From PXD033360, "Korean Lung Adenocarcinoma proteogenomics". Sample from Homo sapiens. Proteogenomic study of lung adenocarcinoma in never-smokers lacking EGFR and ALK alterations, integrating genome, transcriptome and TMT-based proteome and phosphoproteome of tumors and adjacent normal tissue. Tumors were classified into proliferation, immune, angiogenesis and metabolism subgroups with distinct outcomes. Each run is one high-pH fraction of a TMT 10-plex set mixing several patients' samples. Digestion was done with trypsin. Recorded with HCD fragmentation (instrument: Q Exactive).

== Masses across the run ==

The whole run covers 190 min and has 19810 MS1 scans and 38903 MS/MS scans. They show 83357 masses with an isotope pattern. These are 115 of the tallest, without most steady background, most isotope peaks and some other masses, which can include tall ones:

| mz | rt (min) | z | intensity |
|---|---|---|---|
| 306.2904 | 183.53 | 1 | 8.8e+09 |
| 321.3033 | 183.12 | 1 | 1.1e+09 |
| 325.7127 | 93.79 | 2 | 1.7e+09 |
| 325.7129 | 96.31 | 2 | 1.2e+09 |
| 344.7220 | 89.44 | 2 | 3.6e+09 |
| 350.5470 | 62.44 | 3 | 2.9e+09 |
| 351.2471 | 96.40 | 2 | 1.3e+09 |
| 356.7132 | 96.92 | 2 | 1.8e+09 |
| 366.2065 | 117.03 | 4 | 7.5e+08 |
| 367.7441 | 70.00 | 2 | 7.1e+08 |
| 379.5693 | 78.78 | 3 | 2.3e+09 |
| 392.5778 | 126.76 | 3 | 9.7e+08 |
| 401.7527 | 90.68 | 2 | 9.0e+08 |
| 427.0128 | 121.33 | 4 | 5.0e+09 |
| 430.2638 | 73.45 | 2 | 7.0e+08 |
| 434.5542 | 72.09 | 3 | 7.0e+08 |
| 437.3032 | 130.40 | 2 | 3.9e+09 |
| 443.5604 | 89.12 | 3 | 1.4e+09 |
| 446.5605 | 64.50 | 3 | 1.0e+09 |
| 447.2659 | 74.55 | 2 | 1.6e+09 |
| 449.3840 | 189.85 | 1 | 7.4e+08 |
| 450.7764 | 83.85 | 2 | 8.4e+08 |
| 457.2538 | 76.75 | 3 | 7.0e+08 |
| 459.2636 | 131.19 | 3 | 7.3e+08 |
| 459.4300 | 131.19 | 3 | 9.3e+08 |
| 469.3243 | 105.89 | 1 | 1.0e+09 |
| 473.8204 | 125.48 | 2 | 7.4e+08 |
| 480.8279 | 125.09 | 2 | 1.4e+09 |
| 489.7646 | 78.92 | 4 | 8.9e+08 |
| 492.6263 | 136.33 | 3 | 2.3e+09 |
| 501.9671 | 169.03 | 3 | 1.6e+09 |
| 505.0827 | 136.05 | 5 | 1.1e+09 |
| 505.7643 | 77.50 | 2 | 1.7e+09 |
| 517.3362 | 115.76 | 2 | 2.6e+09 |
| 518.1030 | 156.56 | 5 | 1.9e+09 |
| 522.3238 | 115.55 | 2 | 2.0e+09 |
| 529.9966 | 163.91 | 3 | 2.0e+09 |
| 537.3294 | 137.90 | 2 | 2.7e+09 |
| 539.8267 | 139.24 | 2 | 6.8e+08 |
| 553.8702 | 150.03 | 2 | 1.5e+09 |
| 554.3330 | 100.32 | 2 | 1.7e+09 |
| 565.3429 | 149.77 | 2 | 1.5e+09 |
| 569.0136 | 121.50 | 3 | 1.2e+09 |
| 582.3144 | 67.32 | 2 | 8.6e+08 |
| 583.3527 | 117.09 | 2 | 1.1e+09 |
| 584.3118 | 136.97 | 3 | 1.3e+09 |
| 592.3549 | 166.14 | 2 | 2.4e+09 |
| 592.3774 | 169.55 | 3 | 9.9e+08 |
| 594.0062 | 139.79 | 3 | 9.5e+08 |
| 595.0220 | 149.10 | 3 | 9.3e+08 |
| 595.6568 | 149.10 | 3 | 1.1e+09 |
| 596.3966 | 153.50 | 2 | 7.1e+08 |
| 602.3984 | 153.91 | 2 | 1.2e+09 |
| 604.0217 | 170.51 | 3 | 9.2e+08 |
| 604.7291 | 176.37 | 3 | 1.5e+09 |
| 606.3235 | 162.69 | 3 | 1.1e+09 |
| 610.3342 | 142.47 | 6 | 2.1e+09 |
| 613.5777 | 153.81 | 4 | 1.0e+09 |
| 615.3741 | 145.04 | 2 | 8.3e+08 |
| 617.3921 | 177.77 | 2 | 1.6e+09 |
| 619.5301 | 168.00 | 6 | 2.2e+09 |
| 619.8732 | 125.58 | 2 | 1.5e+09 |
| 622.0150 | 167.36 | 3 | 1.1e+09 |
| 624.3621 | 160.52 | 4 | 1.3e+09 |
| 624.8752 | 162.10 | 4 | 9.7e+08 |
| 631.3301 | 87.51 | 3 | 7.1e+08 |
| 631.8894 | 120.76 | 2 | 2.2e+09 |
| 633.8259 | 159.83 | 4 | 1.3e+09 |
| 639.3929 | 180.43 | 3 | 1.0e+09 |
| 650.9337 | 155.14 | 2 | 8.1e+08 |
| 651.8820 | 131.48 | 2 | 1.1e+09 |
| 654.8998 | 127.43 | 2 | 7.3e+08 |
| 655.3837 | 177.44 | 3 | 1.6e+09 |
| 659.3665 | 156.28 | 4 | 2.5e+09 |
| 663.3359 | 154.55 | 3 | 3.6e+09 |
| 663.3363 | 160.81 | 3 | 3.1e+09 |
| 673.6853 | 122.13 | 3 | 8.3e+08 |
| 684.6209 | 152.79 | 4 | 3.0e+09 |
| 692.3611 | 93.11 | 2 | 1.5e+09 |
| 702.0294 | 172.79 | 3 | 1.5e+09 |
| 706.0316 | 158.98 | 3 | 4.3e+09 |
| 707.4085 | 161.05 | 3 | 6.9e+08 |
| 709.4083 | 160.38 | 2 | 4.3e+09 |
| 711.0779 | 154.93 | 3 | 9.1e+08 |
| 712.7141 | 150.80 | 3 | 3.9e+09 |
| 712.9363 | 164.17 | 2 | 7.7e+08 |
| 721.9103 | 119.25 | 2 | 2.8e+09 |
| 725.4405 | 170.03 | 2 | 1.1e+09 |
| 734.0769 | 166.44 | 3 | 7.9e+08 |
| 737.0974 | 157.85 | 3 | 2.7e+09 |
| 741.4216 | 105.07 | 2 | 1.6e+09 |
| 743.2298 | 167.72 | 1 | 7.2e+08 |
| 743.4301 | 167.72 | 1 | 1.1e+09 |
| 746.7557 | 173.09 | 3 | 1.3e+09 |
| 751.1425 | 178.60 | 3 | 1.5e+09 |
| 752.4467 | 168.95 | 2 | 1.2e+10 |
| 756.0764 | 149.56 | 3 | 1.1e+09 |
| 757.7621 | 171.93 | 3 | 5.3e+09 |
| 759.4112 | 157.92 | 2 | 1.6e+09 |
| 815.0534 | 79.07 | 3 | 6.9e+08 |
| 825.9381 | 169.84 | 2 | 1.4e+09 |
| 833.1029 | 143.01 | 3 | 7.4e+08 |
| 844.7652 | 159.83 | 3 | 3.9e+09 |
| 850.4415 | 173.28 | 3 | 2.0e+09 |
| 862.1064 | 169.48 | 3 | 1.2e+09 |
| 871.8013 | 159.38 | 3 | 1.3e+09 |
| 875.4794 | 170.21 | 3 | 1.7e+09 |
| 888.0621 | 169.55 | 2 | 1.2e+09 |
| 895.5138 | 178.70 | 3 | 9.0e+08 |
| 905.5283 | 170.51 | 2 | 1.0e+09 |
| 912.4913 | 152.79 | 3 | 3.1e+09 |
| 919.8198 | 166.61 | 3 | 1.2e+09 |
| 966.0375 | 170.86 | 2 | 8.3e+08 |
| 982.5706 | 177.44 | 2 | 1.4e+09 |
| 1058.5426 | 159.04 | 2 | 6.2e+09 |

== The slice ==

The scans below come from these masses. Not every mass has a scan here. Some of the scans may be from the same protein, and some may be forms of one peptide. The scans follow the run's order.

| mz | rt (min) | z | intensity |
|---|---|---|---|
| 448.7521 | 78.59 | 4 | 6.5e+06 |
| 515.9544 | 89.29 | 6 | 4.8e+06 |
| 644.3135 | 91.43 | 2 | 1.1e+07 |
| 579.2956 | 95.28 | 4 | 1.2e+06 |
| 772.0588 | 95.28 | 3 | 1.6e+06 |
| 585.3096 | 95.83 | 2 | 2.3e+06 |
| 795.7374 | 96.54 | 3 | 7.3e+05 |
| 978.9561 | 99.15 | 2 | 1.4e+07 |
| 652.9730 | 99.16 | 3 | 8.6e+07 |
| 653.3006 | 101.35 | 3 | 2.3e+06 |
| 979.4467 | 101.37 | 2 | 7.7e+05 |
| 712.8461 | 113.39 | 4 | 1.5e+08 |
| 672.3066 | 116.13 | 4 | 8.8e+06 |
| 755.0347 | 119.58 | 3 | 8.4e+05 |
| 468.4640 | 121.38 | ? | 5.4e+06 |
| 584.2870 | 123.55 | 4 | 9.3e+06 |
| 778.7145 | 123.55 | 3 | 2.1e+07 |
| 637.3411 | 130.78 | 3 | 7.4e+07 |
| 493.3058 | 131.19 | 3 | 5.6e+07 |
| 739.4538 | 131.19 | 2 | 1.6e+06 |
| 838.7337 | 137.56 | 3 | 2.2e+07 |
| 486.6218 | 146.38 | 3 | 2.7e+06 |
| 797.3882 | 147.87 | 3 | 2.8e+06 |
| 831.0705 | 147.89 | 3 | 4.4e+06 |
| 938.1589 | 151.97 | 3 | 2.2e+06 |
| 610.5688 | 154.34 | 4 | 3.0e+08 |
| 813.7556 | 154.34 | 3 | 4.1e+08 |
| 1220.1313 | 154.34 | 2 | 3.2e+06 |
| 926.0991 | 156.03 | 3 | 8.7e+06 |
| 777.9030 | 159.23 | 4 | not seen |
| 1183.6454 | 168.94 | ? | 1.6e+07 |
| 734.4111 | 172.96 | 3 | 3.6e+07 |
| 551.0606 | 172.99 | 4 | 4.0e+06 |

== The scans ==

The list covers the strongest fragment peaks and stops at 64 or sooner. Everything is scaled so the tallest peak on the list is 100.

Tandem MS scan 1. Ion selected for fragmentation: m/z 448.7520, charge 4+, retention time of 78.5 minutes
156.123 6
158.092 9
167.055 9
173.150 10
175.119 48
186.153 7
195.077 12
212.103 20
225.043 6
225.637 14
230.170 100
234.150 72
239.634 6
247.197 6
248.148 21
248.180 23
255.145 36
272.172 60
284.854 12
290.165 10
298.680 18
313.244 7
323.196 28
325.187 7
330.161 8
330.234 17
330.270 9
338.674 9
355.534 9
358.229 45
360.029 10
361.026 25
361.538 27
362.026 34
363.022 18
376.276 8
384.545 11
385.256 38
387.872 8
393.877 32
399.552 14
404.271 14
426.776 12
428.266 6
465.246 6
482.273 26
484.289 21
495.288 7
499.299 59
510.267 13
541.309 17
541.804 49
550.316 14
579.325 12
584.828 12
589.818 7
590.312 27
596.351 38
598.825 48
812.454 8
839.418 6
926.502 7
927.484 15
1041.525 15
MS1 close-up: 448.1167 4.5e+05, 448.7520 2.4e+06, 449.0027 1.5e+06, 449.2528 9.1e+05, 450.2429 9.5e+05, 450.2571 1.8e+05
Best hit: (+229.16)-QHK(+229.16)DDNPNLPR
Conf.: 99%
From: Albumin (ALB, P02768)
Fragment matches: y1-NH3 (158.092); y1 (175.119); int. NP (212.103); tag ion (230.170); b2-NH3^2 (239.634); b2^2 (248.148); y2-NH3 (255.145); y2 (272.172); b3^3 (284.854); y5-NH3^2 (290.165); y5^2 (298.680); b4^3 (323.196); int. PNL (325.187); a1 (330.234); b1 (358.229); b5^3 (361.538); y3 (385.256); b6^3 (399.552); b3^2 (426.776); y4-NH3 (482.273); b4^2 (484.289); b2 (495.288); y4 (499.299); b5^2 (541.804); y5-NH3 (579.325); b6-H2O^2 (589.818); b6-NH3^2 (590.312); y5 (596.351); b6^2 (598.825)

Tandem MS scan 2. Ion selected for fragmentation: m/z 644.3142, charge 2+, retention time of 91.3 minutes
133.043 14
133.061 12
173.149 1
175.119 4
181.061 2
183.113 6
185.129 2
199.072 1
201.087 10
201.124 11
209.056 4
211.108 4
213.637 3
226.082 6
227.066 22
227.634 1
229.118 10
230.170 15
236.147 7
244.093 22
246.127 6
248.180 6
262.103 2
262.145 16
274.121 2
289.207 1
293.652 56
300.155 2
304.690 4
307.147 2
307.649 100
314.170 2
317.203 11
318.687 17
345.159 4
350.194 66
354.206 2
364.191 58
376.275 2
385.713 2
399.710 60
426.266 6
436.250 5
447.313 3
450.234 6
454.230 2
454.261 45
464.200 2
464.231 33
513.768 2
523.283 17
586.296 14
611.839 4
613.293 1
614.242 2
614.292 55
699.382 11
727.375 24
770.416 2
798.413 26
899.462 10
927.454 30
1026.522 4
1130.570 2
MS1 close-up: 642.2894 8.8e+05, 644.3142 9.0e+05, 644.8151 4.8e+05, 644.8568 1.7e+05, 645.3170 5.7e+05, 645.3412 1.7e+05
Best hit: (+229.16)-SHC(+57.02)IAEVEN
Conf.: 99%
From: Albumin (ALB, P02768)
Fragment matches: immonium C(cam) (133.043); y1 (133.061); int. IA (185.129); int. AE (201.087); int. EV-CO (201.124); int. EV-H2O (211.108); int. EV (229.118); tag ion (230.170); y2-H2O (244.093); int. C(+57.02)I-CO (246.127); y2 (262.103); int. C(+57.02)I (274.121); a1 (289.207); int. AEV (300.155); int. IAE (314.170); b1 (317.203); int. C(+57.02)IA (345.159); b4^2 (364.191); b5^2 (399.710); a2 (426.266); b2-H2O (436.250); b2 (454.261); b6^2 (464.231); b7^2 (513.768); a3 (586.296); b3 (614.292); a4 (699.382); b4 (727.375); a5 (770.416); b5 (798.413); a6 (899.462); b6 (927.454); b7 (1026.522)

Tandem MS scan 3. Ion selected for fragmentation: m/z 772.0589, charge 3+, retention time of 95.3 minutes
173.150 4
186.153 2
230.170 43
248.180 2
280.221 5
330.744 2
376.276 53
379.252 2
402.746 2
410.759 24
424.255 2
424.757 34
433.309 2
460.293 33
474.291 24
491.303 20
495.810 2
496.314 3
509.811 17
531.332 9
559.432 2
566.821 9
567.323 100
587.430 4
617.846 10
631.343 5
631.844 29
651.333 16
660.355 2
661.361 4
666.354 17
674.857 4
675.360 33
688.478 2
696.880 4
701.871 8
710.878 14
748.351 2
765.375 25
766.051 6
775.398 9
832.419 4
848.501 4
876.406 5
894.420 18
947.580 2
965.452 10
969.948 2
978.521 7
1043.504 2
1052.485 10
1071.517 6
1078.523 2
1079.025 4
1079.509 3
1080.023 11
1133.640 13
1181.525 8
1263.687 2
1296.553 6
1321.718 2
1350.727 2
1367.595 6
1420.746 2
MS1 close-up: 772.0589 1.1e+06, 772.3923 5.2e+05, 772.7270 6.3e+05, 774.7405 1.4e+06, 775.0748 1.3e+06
Best hit: (+229.16)-K(+229.16)TC(+57.02)VADESAENC(+57.02)DK(+229.16)
Conf.: 99%
From: Albumin (ALB, P02768)
Fragment matches: tag ion (230.170); y1 (376.276); b3^2 (424.757); b4^2 (474.291); y2 (491.303); b5^2 (509.811); a1 (559.432); b6^2 (567.323); b1 (587.430); b7^2 (631.844); y3 (651.333); b8-H2O^2 (666.354); b8^2 (675.360); b2 (688.478); b9-H2O^2 (701.871); b9^2 (710.878); y4-NH3 (748.351); y4 (765.375); p-H2O^3 (766.051); b10^2 (775.398); b11^2 (832.419); b3 (848.501); y5-H2O (876.406); y5 (894.420); b4 (947.580); y6 (965.452); b13^2 (969.948); y7 (1052.485); b6 (1133.640); y8 (1181.525); y9 (1296.553); y10 (1367.595); b9 (1420.746)

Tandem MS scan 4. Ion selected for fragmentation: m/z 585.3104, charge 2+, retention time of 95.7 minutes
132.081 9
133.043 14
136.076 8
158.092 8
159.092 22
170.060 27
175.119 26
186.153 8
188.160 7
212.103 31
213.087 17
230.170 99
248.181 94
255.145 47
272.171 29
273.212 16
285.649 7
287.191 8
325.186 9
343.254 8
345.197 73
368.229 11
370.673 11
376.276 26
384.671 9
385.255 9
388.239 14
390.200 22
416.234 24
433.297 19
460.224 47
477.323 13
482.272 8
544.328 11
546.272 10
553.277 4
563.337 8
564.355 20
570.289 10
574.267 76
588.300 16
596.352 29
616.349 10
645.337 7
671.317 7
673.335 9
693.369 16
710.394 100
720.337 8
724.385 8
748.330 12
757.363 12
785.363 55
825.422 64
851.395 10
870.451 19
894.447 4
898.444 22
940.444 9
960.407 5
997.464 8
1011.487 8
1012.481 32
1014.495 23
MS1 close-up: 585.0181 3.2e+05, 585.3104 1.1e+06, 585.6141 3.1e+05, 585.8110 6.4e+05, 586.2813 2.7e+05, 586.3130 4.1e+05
Compared with scan 1, this peptide measures about 622.37 Da lighter. Recurring here: that scan's y1, y2, y3 and y5.
Best hit: (+229.16)-DDNPNLPR
Conf.: 99%
From: Albumin (ALB, P02768)
Fragment matches: y1-NH3 (158.092); y1 (175.119); int. NP (212.103); tag ion (230.170); y2-NH3 (255.145); y2 (272.171); int. PNL (325.186); b1 (345.197); y3-NH3 (368.229); y3 (385.255); b2 (460.224); y4-NH3 (482.272); a3 (546.272); b3 (574.267); y5 (596.352); b4 (671.317); y6-NH3 (693.369); y6 (710.394); a5 (757.363); b5 (785.363); y7 (825.422); a6 (870.451); b6 (898.444)

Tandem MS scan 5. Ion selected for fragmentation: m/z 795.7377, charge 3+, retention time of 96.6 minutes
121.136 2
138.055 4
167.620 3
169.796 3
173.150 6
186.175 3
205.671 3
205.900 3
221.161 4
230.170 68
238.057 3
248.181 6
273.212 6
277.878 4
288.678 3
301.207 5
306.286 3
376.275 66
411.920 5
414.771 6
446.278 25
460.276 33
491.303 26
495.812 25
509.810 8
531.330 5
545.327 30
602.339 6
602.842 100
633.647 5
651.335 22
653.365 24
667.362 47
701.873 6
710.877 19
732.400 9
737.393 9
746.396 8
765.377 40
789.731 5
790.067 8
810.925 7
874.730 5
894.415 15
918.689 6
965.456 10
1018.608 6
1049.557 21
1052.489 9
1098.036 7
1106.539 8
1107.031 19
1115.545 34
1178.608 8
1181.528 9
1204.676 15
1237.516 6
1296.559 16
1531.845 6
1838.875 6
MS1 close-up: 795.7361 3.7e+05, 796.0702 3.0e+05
Compared with scan 3, the neutral mass is about 71.04 Da heavier. Recurring here: that scan's y2, y3, y4, y5, y6, y7, y8 and y9. Shifted by that mass, divided by the ion's charge: that scan's b3^2 to 460.276 (b4^2 here), b4 to 1018.608 (b5 here), b4^2 to 509.810 (b5^2 here), b5^2 to 545.327 (b6^2 here), b6 to 1204.676 (b7 here).
Best hit: (+229.16)-AK(+229.16)TC(+57.02)VADESAENC(+57.02)DK(+229.16)
Conf.: 99%
From: Albumin (ALB, P02768)
Fragment matches: tag ion (230.170); a1 (273.212); b1 (301.207); y1 (376.275); b4^2 (460.276); y2 (491.303); b5^2 (509.810); b6^2 (545.327); b7^2 (602.842); y3 (651.335); b8^2 (667.362); b9-H2O^2 (701.873); b9^2 (710.877); b10-H2O^2 (737.393); b10^2 (746.396); y4 (765.377); p-H2O^3 (789.731); p-NH3^3 (790.067); b11^2 (810.925); y5 (894.415); y6 (965.456); b5 (1018.608); y7 (1052.489); y8 (1181.528); b7 (1204.676); y9 (1296.559)

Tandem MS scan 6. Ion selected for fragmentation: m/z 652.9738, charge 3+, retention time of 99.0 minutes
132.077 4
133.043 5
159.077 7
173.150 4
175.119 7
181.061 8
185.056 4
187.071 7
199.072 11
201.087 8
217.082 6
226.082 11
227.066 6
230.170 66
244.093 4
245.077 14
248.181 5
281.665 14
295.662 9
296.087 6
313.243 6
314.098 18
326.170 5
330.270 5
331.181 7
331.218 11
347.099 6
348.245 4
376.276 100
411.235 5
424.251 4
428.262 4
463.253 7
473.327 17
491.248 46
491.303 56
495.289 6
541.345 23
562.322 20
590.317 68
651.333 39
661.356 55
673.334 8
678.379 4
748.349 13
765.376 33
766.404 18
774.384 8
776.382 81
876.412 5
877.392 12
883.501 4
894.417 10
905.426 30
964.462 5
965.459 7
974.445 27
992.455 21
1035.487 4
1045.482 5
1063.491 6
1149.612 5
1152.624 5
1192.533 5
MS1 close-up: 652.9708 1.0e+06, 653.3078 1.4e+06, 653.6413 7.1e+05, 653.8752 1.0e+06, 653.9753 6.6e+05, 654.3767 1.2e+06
Relative to scan 3, this peptide measures about 357.26 Da lighter. The peaks in common include that scan's y1, y2, y3, y4, y5 and y6. Shifted by that mass: that scan's b2 to 331.218 (b1 here), b3 to 491.248 (b2 here), b4 to 590.317 (b3 here), b6 to 776.382 (b5 here), b9 to 1063.491 (b8 here).
Best hit: (+229.16)-TC(+57.02)VADESAENC(+57.02)DK(+229.16)
Conf.: 99%
From: Albumin (ALB, P02768)
Fragment matches: immonium C(cam) (133.043); int. SA (159.077); int. AD (187.071); int. ES-H2O (199.072); int. AE (201.087); int. ES (217.082); int. EN-H2O (226.082); int. DE-H2O (227.066); tag ion (230.170); int. EN (244.093); int. DE (245.077); y3^2 (326.170); b1 (331.218); y1 (376.276); a2 (463.253); b2 (491.248); y2 (491.303); a3 (562.322); b3 (590.317); y3 (651.333); b4 (661.356); y4-NH3 (748.349); y4 (765.376); b5 (776.382); y5-H2O (876.412); y5-NH3 (877.392); y5 (894.417); b6 (905.426); a7 (964.462); y6 (965.459); b7-H2O (974.445); b7 (992.455); b8-H2O (1045.482); b8 (1063.491); b9 (1192.533)

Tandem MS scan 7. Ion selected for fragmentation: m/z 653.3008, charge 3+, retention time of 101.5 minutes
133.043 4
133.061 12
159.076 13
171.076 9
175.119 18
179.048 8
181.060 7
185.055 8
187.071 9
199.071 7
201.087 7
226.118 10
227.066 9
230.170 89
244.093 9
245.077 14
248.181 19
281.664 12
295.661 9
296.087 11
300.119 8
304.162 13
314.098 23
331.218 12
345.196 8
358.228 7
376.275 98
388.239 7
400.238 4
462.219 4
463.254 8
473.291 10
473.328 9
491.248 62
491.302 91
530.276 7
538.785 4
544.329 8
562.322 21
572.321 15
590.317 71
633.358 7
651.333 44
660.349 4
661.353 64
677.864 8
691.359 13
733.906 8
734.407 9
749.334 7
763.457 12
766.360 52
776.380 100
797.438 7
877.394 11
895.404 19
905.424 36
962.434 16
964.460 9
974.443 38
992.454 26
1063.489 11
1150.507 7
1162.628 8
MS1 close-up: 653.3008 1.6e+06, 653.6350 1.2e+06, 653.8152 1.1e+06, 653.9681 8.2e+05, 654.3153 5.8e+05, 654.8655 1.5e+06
Against scan 6, this peptide measures about 0.98 Da heavier. Recurring here: scan 6's b4, b5, b6, b7, b8, y1, y2 and y3. Shifted by that mass: scan 6's y4 to 766.360, y5 to 895.404.
Best hit: (+229.16)-TC(+57.02)VADESAEN(+0.98)C(+57.02)DK(+229.16)
Conf.: 99%
From: Albumin (ALB, P02768)
Fragment matches: immonium C(cam) (133.043); int. SA (159.076); int. AD (187.071); int. AE (201.087); int. DE-H2O (227.066); tag ion (230.170); int. DE (245.077); b1 (331.218); y1 (376.275); a2 (463.254); y2-H2O (473.291); b2 (491.248); y2 (491.302); a3 (562.322); b3 (590.317); a4 (633.358); y3 (651.333); b4 (661.353); y4-NH3 (749.334); y4 (766.360); b5 (776.380); y5-H2O (877.394); y5 (895.404); b6 (905.424); a7 (964.460); b7-H2O (974.443); b7 (992.454); b8 (1063.489)

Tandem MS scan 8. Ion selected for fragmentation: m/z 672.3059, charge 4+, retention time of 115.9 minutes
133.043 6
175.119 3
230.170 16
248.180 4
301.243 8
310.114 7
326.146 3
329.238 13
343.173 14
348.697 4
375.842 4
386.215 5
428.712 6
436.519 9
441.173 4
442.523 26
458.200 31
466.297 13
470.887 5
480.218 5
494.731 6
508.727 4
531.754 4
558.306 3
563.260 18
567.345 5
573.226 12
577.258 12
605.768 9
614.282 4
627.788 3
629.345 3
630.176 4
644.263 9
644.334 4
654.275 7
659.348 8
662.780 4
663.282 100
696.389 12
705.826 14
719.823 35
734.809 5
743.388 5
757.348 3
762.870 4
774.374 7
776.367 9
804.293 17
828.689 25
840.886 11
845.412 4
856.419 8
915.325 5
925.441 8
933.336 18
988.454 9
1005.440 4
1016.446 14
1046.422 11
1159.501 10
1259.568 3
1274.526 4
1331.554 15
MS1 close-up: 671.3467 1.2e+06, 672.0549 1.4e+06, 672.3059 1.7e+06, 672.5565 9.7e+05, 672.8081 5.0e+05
Best hit: (+229.16)-VHTEC(+57.02)C(+57.02)HGDLLEC(+57.02)ADDRADLA
Conf.: 90%
From: Albumin (ALB, P02768)
Fragment matches: immonium C(cam) (133.043); tag ion (230.170); a1 (301.243); int. HGD (310.114); b1 (329.238); int. DRA (343.173); b4^2 (348.697); b5^2 (428.712); b9^3 (442.523); int. ADDR (458.200); b2 (466.297); b10^3 (480.218); b6^2 (508.727); b3 (567.345); b7^2 (577.258); b8^2 (605.768); b9-H2O^2 (654.275); b9^2 (663.282); b4 (696.389); b10^2 (719.823); y7-H2O (757.348); b11^2 (776.367); b19^3 (828.689); b12^2 (840.886); b5 (856.419); a6 (988.454); b6 (1016.446)

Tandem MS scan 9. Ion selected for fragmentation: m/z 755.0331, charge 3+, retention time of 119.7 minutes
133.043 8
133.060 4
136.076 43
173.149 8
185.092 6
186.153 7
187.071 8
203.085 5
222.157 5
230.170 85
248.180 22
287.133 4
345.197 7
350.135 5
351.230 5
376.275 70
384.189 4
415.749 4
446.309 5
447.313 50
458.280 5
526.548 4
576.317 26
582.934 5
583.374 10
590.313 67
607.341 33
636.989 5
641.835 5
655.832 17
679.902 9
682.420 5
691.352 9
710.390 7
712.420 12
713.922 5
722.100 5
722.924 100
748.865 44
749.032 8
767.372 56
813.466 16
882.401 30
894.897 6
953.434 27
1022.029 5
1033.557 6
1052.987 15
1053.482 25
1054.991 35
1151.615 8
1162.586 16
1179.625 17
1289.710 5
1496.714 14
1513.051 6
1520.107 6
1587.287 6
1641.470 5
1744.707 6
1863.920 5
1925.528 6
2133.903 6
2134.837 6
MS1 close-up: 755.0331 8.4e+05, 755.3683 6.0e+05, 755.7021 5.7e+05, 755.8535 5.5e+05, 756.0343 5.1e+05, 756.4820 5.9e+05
Best hit: (+229.16)-TLRETYGEMADC(+57.02)C(+57.02)AK(+229.16)
Conf.: 99%
From: Albumin (ALB, P02768)
Fragment matches: immonium C(cam) (133.043); immonium Y (136.076); int. GE (187.071); int. MA (203.085); tag ion (230.170); int. YGE (350.135); y1 (376.275); y4^2 (384.189); b5^2 (415.749); y2 (447.313); b3-NH3 (583.374); b8^2 (590.313); y3 (607.341); b9^2 (655.832); b10^2 (691.352); b4-NH3 (712.420); b11^2 (748.865); p-H2O^3 (749.032); y4 (767.372); b5-NH3 (813.466); y5 (882.401); y6 (953.434); b7-NH3 (1033.557); b8-NH3 (1162.586); b8 (1179.625); b11 (1496.714)

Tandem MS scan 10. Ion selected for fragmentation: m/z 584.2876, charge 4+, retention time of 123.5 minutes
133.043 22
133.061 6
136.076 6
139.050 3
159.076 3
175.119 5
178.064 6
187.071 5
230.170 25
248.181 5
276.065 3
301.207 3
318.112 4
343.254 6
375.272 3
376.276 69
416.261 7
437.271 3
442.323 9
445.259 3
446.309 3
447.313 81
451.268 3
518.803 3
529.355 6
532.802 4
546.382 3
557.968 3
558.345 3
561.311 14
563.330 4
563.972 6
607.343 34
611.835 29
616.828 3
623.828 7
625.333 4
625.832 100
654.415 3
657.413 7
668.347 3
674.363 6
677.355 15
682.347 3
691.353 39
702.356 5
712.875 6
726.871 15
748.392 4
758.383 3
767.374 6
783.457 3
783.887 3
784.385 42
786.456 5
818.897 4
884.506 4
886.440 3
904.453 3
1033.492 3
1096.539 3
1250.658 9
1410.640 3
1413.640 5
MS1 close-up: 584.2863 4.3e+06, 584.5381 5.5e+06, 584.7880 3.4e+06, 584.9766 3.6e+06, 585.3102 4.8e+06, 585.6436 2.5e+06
Against scan 9, the neutral mass is about 71.04 Da heavier. Recurring here: scan 9's y1, y2, y3 and y4. Moved by the same mass, divided by the ion's charge: that scan's b5^2 to 451.268 (b6^2 here), b8 to 1250.658 (b9 here), b8^2 to 625.832 (b9^2 here), b9^2 to 691.353 (b10^2 here), b10^2 to 726.871 (b11^2 here).
Best hit: (+229.16)-ATLRETYGEMADC(+57.02)C(+57.02)AK(+229.16)
Conf.: 99%
From: Albumin (ALB, P02768)
Fragment matches: immonium C(cam) (133.043); immonium Y (136.076); int. GE-CO (159.076); int. GE (187.071); tag ion (230.170); int. DC(+57.02) (276.065); b1 (301.207); int. GEM (318.112); y1 (376.276); y2 (447.313); b6^2 (451.268); b7^2 (532.802); b8^2 (561.311); y3 (607.343); b9-H2O^2 (616.828); b9^2 (625.832); b4-NH3 (654.415); b10-H2O^2 (682.347); b10^2 (691.353); b11^2 (726.871); y4 (767.374); b5-NH3 (783.457); b12^2 (784.385); b6-NH3 (884.506); b9 (1250.658)

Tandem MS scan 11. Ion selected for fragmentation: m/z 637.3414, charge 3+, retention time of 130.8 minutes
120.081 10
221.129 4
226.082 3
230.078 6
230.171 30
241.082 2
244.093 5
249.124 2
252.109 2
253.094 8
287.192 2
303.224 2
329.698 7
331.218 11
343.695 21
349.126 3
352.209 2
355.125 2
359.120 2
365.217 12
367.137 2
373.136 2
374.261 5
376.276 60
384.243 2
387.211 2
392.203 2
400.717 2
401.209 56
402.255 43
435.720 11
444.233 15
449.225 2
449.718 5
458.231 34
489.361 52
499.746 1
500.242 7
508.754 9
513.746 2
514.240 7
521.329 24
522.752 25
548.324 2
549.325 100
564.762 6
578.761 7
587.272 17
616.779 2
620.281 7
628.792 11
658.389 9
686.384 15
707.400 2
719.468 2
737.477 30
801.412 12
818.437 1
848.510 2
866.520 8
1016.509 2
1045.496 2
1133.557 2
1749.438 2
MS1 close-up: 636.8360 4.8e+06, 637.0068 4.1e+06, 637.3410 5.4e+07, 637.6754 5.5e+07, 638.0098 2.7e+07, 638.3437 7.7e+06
Best hit: (+229.16)-TAFHDNEETFLK(+229.16)
Conf.: 99%
From: Albumin (ALB, P02768)
Fragment matches: immonium F (120.081); int. TF-CO (221.129); int. NE-H2O (226.082); int. DN (230.078); tag ion (230.171); int. NE (244.093); int. TF (249.124); int. HD (253.094); a1 (303.224); b1 (331.218); b4^2 (343.695); int. NEE-H2O (355.125); int. DNE (359.120); int. HDN (367.137); int. NEE (373.136); a2 (374.261); y1 (376.276); b2-H2O (384.243); b5-H2O^2 (392.203); b5^2 (401.209); b2 (402.255); b6-H2O^2 (449.225); b6-NH3^2 (449.718); b6^2 (458.231); y2 (489.361); b7-H2O^2 (513.746); b7-NH3^2 (514.240); a3 (521.329); b7^2 (522.752); b3 (549.325); b8-NH3^2 (578.761); b8^2 (587.272); b9-H2O^2 (628.792); a4 (658.389); b4 (686.384); y4-H2O (719.468); y4 (737.477); b5 (801.412); y5-H2O (848.510); y5 (866.520)

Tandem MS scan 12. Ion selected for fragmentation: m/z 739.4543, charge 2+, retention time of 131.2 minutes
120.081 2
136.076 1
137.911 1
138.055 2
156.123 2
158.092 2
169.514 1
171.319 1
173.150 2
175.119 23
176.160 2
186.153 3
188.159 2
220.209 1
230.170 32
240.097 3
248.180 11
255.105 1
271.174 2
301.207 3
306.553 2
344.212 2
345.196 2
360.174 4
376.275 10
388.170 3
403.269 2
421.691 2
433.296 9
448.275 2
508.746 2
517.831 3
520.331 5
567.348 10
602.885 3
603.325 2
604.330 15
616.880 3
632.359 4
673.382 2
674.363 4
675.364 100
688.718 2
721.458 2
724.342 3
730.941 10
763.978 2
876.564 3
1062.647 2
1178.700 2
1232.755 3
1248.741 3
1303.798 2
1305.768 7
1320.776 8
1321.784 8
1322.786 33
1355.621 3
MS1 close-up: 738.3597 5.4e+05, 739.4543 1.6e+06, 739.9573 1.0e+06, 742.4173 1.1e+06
Best hit: (+229.16)-AFK(+229.16)AWAVAR
Conf.: 99%
From: Albumin (ALB, P02768)
Fragment matches: immonium F (120.081); y1-NH3 (158.092); y1 (175.119); tag ion (230.170); b1 (301.207); b2 (448.275); b6^2 (567.348); b7^2 (616.880); y6 (673.382); p-NH3^2 (730.941); b4 (876.564); b5 (1062.647); b7 (1232.755); b8 (1303.798)

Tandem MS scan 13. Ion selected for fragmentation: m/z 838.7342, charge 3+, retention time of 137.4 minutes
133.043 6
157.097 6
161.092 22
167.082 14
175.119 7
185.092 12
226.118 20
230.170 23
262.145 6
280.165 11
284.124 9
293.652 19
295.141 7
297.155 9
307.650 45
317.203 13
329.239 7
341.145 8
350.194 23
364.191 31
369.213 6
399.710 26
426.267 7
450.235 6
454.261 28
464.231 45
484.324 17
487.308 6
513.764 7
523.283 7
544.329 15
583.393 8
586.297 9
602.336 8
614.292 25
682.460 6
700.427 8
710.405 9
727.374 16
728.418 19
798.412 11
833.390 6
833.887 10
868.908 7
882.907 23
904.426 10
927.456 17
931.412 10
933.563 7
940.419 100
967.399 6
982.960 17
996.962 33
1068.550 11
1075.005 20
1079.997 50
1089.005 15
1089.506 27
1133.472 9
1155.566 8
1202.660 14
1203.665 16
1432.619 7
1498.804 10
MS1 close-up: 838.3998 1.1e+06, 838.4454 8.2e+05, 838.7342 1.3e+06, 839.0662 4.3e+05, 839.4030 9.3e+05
Against scan 2, the neutral mass is about 1226.57 Da heavier. Recurring here: scan 2's b3, b4, b4^2, b5, b5^2, b6, b6^2 and b7^2.
Best hit: (+229.16)-SHC(+57.02)IAEVENDEM(+15.99)PADLPSLAA
Conf.: 55%
Alternatives: (+229.16)-SHC(+57.02)IAEVENDEMPADLP(+15.99)SLAA, 10%; (+229.16)-SHC(+57.02)IAEVENDEMP(+15.99)ADLPSLAA, 5%
The doubt is over which residue is modified.
From: Albumin (ALB, P02768), if the peptide is right
Fragment matches (best match): immonium C(cam) (133.043); y2 (161.092); tag ion (230.170); int. PAD (284.124); b3^2 (307.650); b1 (317.203); b4^2 (364.191); int. PSLA (369.213); b5^2 (399.710); a2 (426.267); b2 (454.261); b6^2 (464.231); b7^2 (513.764); a3 (586.297); b3 (614.292); b4 (727.374); b5 (798.412); b6 (927.456); b8 (1155.566)

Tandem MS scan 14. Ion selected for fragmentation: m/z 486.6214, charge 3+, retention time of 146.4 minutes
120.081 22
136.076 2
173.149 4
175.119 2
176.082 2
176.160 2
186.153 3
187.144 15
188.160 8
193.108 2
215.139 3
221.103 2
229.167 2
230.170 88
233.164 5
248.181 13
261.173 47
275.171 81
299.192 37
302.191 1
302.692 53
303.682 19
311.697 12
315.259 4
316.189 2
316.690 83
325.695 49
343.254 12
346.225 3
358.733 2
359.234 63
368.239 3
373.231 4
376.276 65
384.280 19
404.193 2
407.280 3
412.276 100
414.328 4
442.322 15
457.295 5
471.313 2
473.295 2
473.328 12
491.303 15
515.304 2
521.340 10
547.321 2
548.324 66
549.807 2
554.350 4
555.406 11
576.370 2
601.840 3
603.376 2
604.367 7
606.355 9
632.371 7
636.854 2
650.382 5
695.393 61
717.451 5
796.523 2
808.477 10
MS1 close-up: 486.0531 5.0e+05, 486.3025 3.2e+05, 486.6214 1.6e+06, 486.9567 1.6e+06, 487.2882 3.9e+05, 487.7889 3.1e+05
Best hit: (+229.16)-S(-18.01)LHTLFGDK(+229.16)
Conf.: 90%
From: Albumin (ALB, P02768)
Fragment matches: immonium F (120.081); int. TL-CO (187.144); int. TL (215.139); tag ion (230.170); b3^2 (275.171); b1 (299.192); b4-H2O^2 (316.690); b4^2 (325.695); b5-H2O^2 (373.231); y1 (376.276); a2 (384.280); b2 (412.276); y2-H2O (473.295); y2 (491.303); a3 (521.340); y3 (548.324); b4-H2O (632.371); b4 (650.382); y4 (695.393); y5 (808.477)

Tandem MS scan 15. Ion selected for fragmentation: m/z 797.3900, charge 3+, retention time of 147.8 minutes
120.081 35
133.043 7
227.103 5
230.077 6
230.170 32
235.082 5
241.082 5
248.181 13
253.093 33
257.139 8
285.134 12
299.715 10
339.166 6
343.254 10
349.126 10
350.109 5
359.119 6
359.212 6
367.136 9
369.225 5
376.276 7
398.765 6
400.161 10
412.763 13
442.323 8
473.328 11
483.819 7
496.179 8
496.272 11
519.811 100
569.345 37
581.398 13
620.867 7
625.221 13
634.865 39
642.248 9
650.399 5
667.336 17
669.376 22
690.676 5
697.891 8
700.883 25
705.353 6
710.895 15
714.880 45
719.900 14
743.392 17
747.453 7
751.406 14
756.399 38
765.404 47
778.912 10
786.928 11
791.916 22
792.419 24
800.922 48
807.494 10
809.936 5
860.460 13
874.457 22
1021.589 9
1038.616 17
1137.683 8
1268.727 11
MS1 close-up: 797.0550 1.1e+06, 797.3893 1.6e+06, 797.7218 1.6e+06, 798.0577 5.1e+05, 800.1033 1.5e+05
Best hit: (+229.16)-LVRPEVDVMC(+57.02)TAFHDNEE
Conf.: 90%
From: Albumin (ALB, P02768)
Fragment matches: immonium F (120.081); immonium C(cam) (133.043); int. PE (227.103); int. DN (230.077); tag ion (230.170); int. HD (253.093); int. FH-CO (257.139); int. FH (285.134); b3^2 (299.715); b1 (343.254); int. DNE (359.119); int. HDN (367.136); int. FHD (400.161); b5^2 (412.763); b2 (442.323); int. HDNE (496.179); b7^2 (519.811); b8^2 (569.345); b3-NH3 (581.398); y5-H2O (625.221); b9^2 (634.865); b10^2 (714.880); b11-H2O^2 (756.399); b11^2 (765.404); b12-H2O^2 (791.916); b12-H2O^2 isotope (792.419); b12^2 (800.922); b5-NH3 (807.494); b13^2 (874.457); b7-NH3 (1021.589); b7 (1038.616); b8 (1137.683); b9 (1268.727)

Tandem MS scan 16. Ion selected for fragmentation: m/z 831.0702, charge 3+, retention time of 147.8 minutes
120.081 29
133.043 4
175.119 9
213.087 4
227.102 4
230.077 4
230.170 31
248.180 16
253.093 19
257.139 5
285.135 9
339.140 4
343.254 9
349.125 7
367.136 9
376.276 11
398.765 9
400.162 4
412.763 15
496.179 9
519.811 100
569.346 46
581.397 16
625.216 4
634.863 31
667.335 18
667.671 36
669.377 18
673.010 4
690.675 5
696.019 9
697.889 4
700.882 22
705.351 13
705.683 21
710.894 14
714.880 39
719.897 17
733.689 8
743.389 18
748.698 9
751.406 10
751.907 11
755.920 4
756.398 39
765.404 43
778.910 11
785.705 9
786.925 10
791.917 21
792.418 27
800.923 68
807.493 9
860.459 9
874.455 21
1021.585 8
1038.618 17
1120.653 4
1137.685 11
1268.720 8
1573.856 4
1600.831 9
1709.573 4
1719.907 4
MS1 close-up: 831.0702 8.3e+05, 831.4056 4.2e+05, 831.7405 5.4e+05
Relative to scan 15, this peptide measures about 101.04 Da heavier. The peaks in common include scan 15's b8, b8^2, b9, b9^2, b10^2, b11^2, b12^2 and b13^2.
Best hit: (+229.16)-LVRPEVDVMC(+57.02)TAFHDNEET
Conf.: 90%
From: Albumin (ALB, P02768)
Fragment matches: immonium F (120.081); immonium C(cam) (133.043); int. PE (227.102); int. DN (230.077); tag ion (230.170); int. HD (253.093); int. FH-CO (257.139); int. FH (285.135); b1 (343.254); int. HDN (367.136); int. FHD (400.162); b5^2 (412.763); int. HDNE (496.179); b7^2 (519.811); b8^2 (569.346); b3-NH3 (581.397); b9^2 (634.863); b10^2 (714.880); b11-H2O^2 (756.398); b11^2 (765.404); b12-H2O^2 (791.917); b12-H2O^2 isotope (792.418); b12^2 (800.923); b5-NH3 (807.493); b13^2 (874.455); b7-NH3 (1021.585); b7 (1038.618); b8-NH3 (1120.653); b8 (1137.685); b9 (1268.720); b12 (1600.831)

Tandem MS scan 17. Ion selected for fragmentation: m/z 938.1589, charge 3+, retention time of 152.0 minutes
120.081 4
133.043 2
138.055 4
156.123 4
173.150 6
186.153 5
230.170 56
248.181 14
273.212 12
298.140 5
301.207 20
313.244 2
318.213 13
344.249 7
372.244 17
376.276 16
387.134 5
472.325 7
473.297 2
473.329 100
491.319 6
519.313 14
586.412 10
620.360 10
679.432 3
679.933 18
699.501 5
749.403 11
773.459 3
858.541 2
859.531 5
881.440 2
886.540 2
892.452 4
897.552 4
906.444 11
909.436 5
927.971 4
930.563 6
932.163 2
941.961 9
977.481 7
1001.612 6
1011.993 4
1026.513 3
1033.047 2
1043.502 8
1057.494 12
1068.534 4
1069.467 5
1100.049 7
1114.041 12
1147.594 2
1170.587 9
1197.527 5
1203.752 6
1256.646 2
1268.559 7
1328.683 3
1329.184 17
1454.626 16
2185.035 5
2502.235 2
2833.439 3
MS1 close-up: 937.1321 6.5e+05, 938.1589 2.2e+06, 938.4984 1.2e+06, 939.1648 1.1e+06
Best hit: (+229.16)-AAFTEC(+57.02)C(+57.02)QAADK(+229.16)AAC(+57.02)LLPK(+229.16)
Conf.: 99%
From: Albumin (ALB, P02768)
Fragment matches: immonium F (120.081); immonium C(cam) (133.043); tag ion (230.170); a1 (273.212); b1 (301.207); a2 (344.249); b2 (372.244); y1 (376.276); y2 (473.329); a3 (491.319); b3 (519.313); y3 (586.412); b4 (620.360); y8^2 (679.933); y4 (699.501); b5 (749.403); y5 (859.531); a6 (881.440); b12^2 (906.444); b6 (909.436); y6 (930.563); p-H2O^3 (932.163); b13^2 (941.961); b14^2 (977.481); b15^2 (1057.494); b7 (1069.467); b16^2 (1114.041); y16^2 (1147.594); b17^2 (1170.587); b8 (1197.527); y18^2 (1256.646); b9 (1268.559); b11 (1454.626)

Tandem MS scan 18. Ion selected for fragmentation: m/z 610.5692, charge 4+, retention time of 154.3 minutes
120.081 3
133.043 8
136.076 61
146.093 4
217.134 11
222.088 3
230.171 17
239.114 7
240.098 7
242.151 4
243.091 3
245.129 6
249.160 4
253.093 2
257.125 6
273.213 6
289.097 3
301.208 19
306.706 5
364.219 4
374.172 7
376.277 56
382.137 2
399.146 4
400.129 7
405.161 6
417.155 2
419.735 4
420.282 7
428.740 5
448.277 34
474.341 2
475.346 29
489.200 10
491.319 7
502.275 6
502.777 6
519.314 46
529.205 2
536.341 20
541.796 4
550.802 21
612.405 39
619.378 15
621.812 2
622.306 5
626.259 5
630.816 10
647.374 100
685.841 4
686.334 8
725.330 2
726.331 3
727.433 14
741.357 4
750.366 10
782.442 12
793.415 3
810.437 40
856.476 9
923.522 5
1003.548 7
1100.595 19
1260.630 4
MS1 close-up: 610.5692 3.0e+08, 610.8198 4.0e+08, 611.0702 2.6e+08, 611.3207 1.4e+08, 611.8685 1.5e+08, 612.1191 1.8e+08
Best hit: (+229.16)-AFAQYLQQC(+57.02)PFEDHVK(+229.16)
Conf.: 99%
From: Albumin (ALB, P02768)
Fragment matches: immonium F (120.081); immonium C(cam) (133.043); immonium Y (136.076); int. PF-CO (217.134); tag ion (230.171); int. LQ (242.151); int. PF (245.129); int. DH (253.093); int. QQ (257.125); a1 (273.213); int. QC(+57.02) (289.097); b1 (301.208); y3^2 (306.706); y4^2 (364.219); int. PFE (374.172); y1 (376.277); int. EDH (382.137); int. C(+57.02)PF (405.161); int. QQC(+57.02) (417.155); y5-H2O^2 (419.735); a2 (420.282); y5^2 (428.740); b2 (448.277); y2 (475.346); int. PFED (489.200); a3 (491.319); y6^2 (502.275); y6^2 isotope (502.777); b3 (519.314); int. FEDH (529.205); y7-H2O^2 (541.796); y7^2 (550.802); y3 (612.405); a4 (619.378); y8-H2O^2 (621.812); y8-NH3^2 (622.306); int. PFEDH (626.259); y8^2 (630.816); b4 (647.374); y9-H2O^2 (685.841); y9-NH3^2 (686.334); int. PFEDHV (725.330); y4 (727.433); y10-NH3^2 (750.366); a5 (782.442); b5-NH3 (793.415); b5 (810.437); y5 (856.476); b6 (923.522); y6 (1003.548); y7 (1100.595); y8 (1260.630)

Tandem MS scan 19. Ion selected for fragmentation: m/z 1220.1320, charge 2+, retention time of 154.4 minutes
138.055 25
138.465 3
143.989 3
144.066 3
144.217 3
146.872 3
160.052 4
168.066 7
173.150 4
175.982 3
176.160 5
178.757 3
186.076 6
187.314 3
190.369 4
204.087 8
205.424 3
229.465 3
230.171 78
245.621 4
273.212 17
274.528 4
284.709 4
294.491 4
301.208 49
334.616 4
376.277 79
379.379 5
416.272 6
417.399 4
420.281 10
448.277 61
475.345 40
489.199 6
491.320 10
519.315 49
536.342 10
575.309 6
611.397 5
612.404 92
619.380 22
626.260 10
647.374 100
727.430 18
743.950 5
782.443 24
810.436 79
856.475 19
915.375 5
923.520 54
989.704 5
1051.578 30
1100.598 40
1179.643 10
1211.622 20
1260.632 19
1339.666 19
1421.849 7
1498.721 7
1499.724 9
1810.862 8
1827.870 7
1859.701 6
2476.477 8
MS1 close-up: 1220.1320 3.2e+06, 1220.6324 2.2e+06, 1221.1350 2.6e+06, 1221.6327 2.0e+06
The same neutral mass as scan 18, at another charge and at about the same time. Shared peaks include that scan's b6, y1, y2, y3, y4, y5, y7 and y8.
Best hit: (+229.16)-AFAQYLQQC(+57.02)PFEDHVK(+229.16)
Conf.: 99%
From: Albumin (ALB, P02768)
Fragment matches: tag ion (230.171); a1 (273.212); b1 (301.208); y1 (376.277); a2 (420.281); b2 (448.277); y2 (475.345); int. PFED (489.199); a3 (491.320); b3 (519.315); y3 (612.404); a4 (619.380); int. PFEDH (626.260); b4 (647.374); y4 (727.430); a5 (782.443); b5 (810.436); y5 (856.475); b6 (923.520); b7 (1051.578); y7 (1100.598); b8 (1179.643); p-NH3^2 (1211.622); y8 (1260.632); b9 (1339.666); y10-NH3 (1499.724); b13 (1827.870)

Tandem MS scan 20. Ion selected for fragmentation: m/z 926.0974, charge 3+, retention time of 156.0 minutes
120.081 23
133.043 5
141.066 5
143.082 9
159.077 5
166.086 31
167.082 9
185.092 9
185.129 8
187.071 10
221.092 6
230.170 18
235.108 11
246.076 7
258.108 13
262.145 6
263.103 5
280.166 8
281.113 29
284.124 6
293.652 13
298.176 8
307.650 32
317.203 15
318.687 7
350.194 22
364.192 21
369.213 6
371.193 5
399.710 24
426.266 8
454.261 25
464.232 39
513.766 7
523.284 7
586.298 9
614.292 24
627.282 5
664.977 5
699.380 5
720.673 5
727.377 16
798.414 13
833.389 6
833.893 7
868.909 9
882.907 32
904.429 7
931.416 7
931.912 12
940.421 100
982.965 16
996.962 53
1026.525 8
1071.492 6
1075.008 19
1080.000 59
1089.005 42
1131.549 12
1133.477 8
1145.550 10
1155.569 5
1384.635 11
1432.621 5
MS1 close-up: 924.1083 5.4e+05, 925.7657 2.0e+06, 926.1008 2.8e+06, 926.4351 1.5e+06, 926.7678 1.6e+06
Compared with scan 2, the neutral mass is about 1488.66 Da heavier. Recurring here: that scan's b3, b4, b4^2, b5, b5^2, b6^2, b7 and b7^2.
Best hit: (+229.16)-SHC(+57.02)IAEVENDEM(+15.99)PADLPSLAADF
Conf.: 75%
Alternatives: (+229.16)-SHC(+57.02)IAEVENDEMPADLP(+15.99)SLAADF, 10%; (+229.16)-SHC(+57.02)IAEVENDEMP(+15.99)ADLPSLAADF, 10%
The doubt is over which residue is modified.
From: Albumin (ALB, P02768)
Fragment matches (best match): immonium F (120.081); immonium C(cam) (133.043); y1 (166.086); tag ion (230.170); int. AAD (258.108); y2-H2O (263.103); int. LPS-H2O (280.166); y2 (281.113); int. PAD (284.124); int. LPS (298.176); b3^2 (307.650); b1 (317.203); b4^2 (364.192); int. PSLA (369.213); int. LAAD (371.193); b5^2 (399.710); a2 (426.266); b2 (454.261); b6^2 (464.232); b7^2 (513.766); a3 (586.298); b3 (614.292); a4 (699.380); b4 (727.377); b5 (798.414); b7 (1026.525); b8 (1155.569); b10 (1384.635)

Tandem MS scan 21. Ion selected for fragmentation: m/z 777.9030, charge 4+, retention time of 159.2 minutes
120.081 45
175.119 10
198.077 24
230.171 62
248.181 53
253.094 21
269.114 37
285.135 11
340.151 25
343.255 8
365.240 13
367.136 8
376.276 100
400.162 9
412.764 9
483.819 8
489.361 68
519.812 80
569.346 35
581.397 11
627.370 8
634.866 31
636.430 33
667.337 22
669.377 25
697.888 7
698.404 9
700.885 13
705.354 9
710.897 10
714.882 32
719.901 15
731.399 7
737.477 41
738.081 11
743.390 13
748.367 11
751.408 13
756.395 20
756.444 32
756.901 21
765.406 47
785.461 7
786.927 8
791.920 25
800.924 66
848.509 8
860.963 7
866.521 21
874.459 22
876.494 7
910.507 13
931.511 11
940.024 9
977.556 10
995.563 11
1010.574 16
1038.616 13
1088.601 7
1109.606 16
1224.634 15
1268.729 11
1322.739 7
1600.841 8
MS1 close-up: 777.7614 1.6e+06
Relative to scan 16, this peptide measures about 617.39 Da heavier. Shared peaks include scan 16's b8^2, b9, b9^2, b10^2, b11^2, b12, b12^2 and b13^2.
Best hit: (+229.16)-LVRPEVDVMC(+57.02)TAFHDNEETFLK(+229.16)
Conf.: 99%
From: Albumin (ALB, P02768)
Fragment matches: immonium F (120.081); tag ion (230.171); int. HD (253.094); int. FH (285.135); b1 (343.255); int. HDN (367.136); y1 (376.276); int. FHD (400.162); b5^2 (412.764); y2 (489.361); b7^2 (519.812); b8^2 (569.346); b3-NH3 (581.397); b9^2 (634.866); y3 (636.430); b15^3 (667.337); b16^3 (705.354); b10^2 (714.882); y4 (737.477); b17^3 (748.367); b11-H2O^2 (756.395); b11-H2O^2 isotope (756.901); b11^2 (765.406); b12-H2O^2 (791.920); b12^2 (800.924); y5-H2O (848.509); y5 (866.521); b13^2 (874.459); y6-H2O (977.556); y6 (995.563); b7 (1038.616); y7 (1109.606); y8 (1224.634); b9 (1268.729); b12 (1600.841)

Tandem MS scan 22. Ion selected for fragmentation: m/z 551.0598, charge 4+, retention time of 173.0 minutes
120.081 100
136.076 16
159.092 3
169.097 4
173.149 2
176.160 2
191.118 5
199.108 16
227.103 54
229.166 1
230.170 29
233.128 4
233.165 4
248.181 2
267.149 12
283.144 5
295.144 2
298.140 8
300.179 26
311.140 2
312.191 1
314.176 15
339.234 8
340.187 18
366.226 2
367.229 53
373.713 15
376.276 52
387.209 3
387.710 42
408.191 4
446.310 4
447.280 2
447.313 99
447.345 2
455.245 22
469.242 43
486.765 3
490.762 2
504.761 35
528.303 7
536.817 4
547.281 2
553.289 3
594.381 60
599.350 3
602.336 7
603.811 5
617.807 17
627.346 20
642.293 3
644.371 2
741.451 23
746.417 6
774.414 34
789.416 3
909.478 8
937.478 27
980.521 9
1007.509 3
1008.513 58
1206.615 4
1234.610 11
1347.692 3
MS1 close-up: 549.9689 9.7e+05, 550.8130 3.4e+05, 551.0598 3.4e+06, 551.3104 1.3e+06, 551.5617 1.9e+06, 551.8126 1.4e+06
Best hit: (+229.16)-HPYFYAPELLFFAK(+229.16)
Conf.: 99%
From: Albumin (ALB, P02768)
Fragment matches: immonium F (120.081); immonium Y (136.076); int. AP (169.097); int. PE-CO (199.108); int. PE (227.103); tag ion (230.170); int. FF-CO (267.149); int. YF-CO (283.144); int. FF (295.144); int. APE (298.140); int. YF (311.140); b3^2 (314.176); a1 (339.234); int. PEL (340.187); b1 (367.229); y1 (376.276); b4^2 (387.710); int. PYF (408.191); y2 (447.313); b5^2 (469.242); b6^2 (504.761); b7^2 (553.289); y3 (594.381); a3 (599.350); b8^2 (617.807); b3 (627.346); int. PYFYA (642.293); y4 (741.451); a4 (746.417); b4 (774.414); a5 (909.478); b5 (937.478); a6 (980.521); b6 (1008.513); a8 (1206.615); b8 (1234.610); b9 (1347.692)

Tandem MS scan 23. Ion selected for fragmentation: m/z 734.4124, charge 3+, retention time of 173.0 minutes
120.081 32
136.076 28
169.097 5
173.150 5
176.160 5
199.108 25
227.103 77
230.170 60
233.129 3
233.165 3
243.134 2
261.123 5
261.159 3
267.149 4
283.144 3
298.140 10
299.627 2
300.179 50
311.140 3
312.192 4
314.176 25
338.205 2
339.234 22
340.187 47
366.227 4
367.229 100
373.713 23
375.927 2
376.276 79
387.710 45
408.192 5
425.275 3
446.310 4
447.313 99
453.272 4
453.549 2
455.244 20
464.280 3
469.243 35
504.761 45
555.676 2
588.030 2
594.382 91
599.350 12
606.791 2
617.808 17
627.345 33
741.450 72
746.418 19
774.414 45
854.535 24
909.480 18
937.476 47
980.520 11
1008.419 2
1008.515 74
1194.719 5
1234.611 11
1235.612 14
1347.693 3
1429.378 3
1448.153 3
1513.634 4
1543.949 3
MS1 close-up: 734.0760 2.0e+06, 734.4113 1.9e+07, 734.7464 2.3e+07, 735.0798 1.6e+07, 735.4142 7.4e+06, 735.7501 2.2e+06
Same neutral mass as scan 22, in a different charge state and at about the same time. The peaks in common include that scan's b6^2, b8, b8^2, b9, y1, y2, y3 and y4.
Best hit: (+229.16)-HPYFYAPELLFFAK(+229.16)
Conf.: 99%
From: Albumin (ALB, P02768)
Fragment matches: immonium F (120.081); immonium Y (136.076); int. AP (169.097); int. PE-CO (199.108); int. PE (227.103); tag ion (230.170); int. PY-CO (233.129); int. LF-CO (233.165); int. EL (243.134); int. PY (261.123); int. LF (261.159); int. YF-CO (283.144); int. APE (298.140); int. YF (311.140); b3^2 (314.176); a1 (339.234); int. PEL (340.187); b1 (367.229); y1 (376.276); b4^2 (387.710); int. PYF (408.192); y2 (447.313); int. PELL (453.272); b2 (464.280); b5^2 (469.243); b6^2 (504.761); y3 (594.382); a3 (599.350); b8^2 (617.808); b3 (627.345); y4 (741.450); a4 (746.418); b4 (774.414); y5 (854.535); a5 (909.480); b5 (937.476); a6 (980.520); b6 (1008.515); b8 (1234.611); b8 isotope (1235.612); b9 (1347.693)

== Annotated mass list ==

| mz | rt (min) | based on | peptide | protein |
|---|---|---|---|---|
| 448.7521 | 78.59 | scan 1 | (+229.16)-QHK(+229.16)DDNPNLPR | ALB |
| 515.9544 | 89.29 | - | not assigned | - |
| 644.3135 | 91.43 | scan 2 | (+229.16)-SHC(+57.02)IAEVEN | ALB |
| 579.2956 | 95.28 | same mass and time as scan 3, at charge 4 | (+229.16)-K(+229.16)TC(+57.02)VADESAENC(+57.02)DK(+229.16) | ALB |
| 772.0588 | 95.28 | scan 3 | (+229.16)-K(+229.16)TC(+57.02)VADESAENC(+57.02)DK(+229.16) | ALB |
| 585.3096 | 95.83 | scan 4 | (+229.16)-DDNPNLPR | ALB |
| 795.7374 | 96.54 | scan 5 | (+229.16)-AK(+229.16)TC(+57.02)VADESAENC(+57.02)DK(+229.16) | ALB |
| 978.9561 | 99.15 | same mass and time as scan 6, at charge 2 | (+229.16)-TC(+57.02)VADESAENC(+57.02)DK(+229.16) | ALB |
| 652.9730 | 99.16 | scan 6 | (+229.16)-TC(+57.02)VADESAENC(+57.02)DK(+229.16) | ALB |
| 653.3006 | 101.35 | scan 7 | (+229.16)-TC(+57.02)VADESAEN(+0.98)C(+57.02)DK(+229.16) | ALB |
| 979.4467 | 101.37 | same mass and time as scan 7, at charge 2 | (+229.16)-TC(+57.02)VADESAEN(+0.98)C(+57.02)DK(+229.16) | ALB |
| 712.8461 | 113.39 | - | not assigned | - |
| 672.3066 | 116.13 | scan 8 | (+229.16)-VHTEC(+57.02)C(+57.02)HGDLLEC(+57.02)ADDRADLA | ALB |
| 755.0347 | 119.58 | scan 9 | (+229.16)-TLRETYGEMADC(+57.02)C(+57.02)AK(+229.16) | ALB |
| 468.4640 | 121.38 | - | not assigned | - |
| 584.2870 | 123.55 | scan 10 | (+229.16)-ATLRETYGEMADC(+57.02)C(+57.02)AK(+229.16) | ALB |
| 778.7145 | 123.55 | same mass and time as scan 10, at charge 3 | (+229.16)-ATLRETYGEMADC(+57.02)C(+57.02)AK(+229.16) | ALB |
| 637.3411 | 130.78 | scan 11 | (+229.16)-TAFHDNEETFLK(+229.16) | ALB |
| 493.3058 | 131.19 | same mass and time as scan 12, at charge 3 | (+229.16)-AFK(+229.16)AWAVAR | ALB |
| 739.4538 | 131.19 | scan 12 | (+229.16)-AFK(+229.16)AWAVAR | ALB |
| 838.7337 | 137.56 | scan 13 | (+229.16)-SHC(+57.02)IAEVENDEM(+15.99)PADLPSLAA (uncertain) | ALB, if the peptide is right |
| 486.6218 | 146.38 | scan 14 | (+229.16)-S(-18.01)LHTLFGDK(+229.16) | ALB |
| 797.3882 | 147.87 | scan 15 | (+229.16)-LVRPEVDVMC(+57.02)TAFHDNEE | ALB |
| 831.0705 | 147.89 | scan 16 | (+229.16)-LVRPEVDVMC(+57.02)TAFHDNEET | ALB |
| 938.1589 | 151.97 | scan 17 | (+229.16)-AAFTEC(+57.02)C(+57.02)QAADK(+229.16)AAC(+57.02)LLPK(+229.16) | ALB |
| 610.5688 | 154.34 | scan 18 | (+229.16)-AFAQYLQQC(+57.02)PFEDHVK(+229.16) | ALB |
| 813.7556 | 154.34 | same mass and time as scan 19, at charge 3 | (+229.16)-AFAQYLQQC(+57.02)PFEDHVK(+229.16) | ALB |
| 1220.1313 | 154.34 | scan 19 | (+229.16)-AFAQYLQQC(+57.02)PFEDHVK(+229.16) | ALB |
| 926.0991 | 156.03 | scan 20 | (+229.16)-SHC(+57.02)IAEVENDEM(+15.99)PADLPSLAADF (site uncertain) | ALB |
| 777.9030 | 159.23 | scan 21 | (+229.16)-LVRPEVDVMC(+57.02)TAFHDNEETFLK(+229.16) | ALB |
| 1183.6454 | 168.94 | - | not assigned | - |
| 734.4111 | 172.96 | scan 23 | (+229.16)-HPYFYAPELLFFAK(+229.16) | ALB |
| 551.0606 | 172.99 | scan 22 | (+229.16)-HPYFYAPELLFFAK(+229.16) | ALB |

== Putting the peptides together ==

- Scans 1, 2, 3, 4, 5, 6, 7, 8, 9, 10, 11, 12, 14, 15, 16, 17, 18, 19, 20, 21, 22 and 23: 19 peptides of Albumin (ALB, P02768). These scans cover residues 50-65, 74-97, 102-117, 128-160, 170-183, 187-205, 234-242, 265-285 and 311-333 of its 609 residues. Scan 13 may belong here too.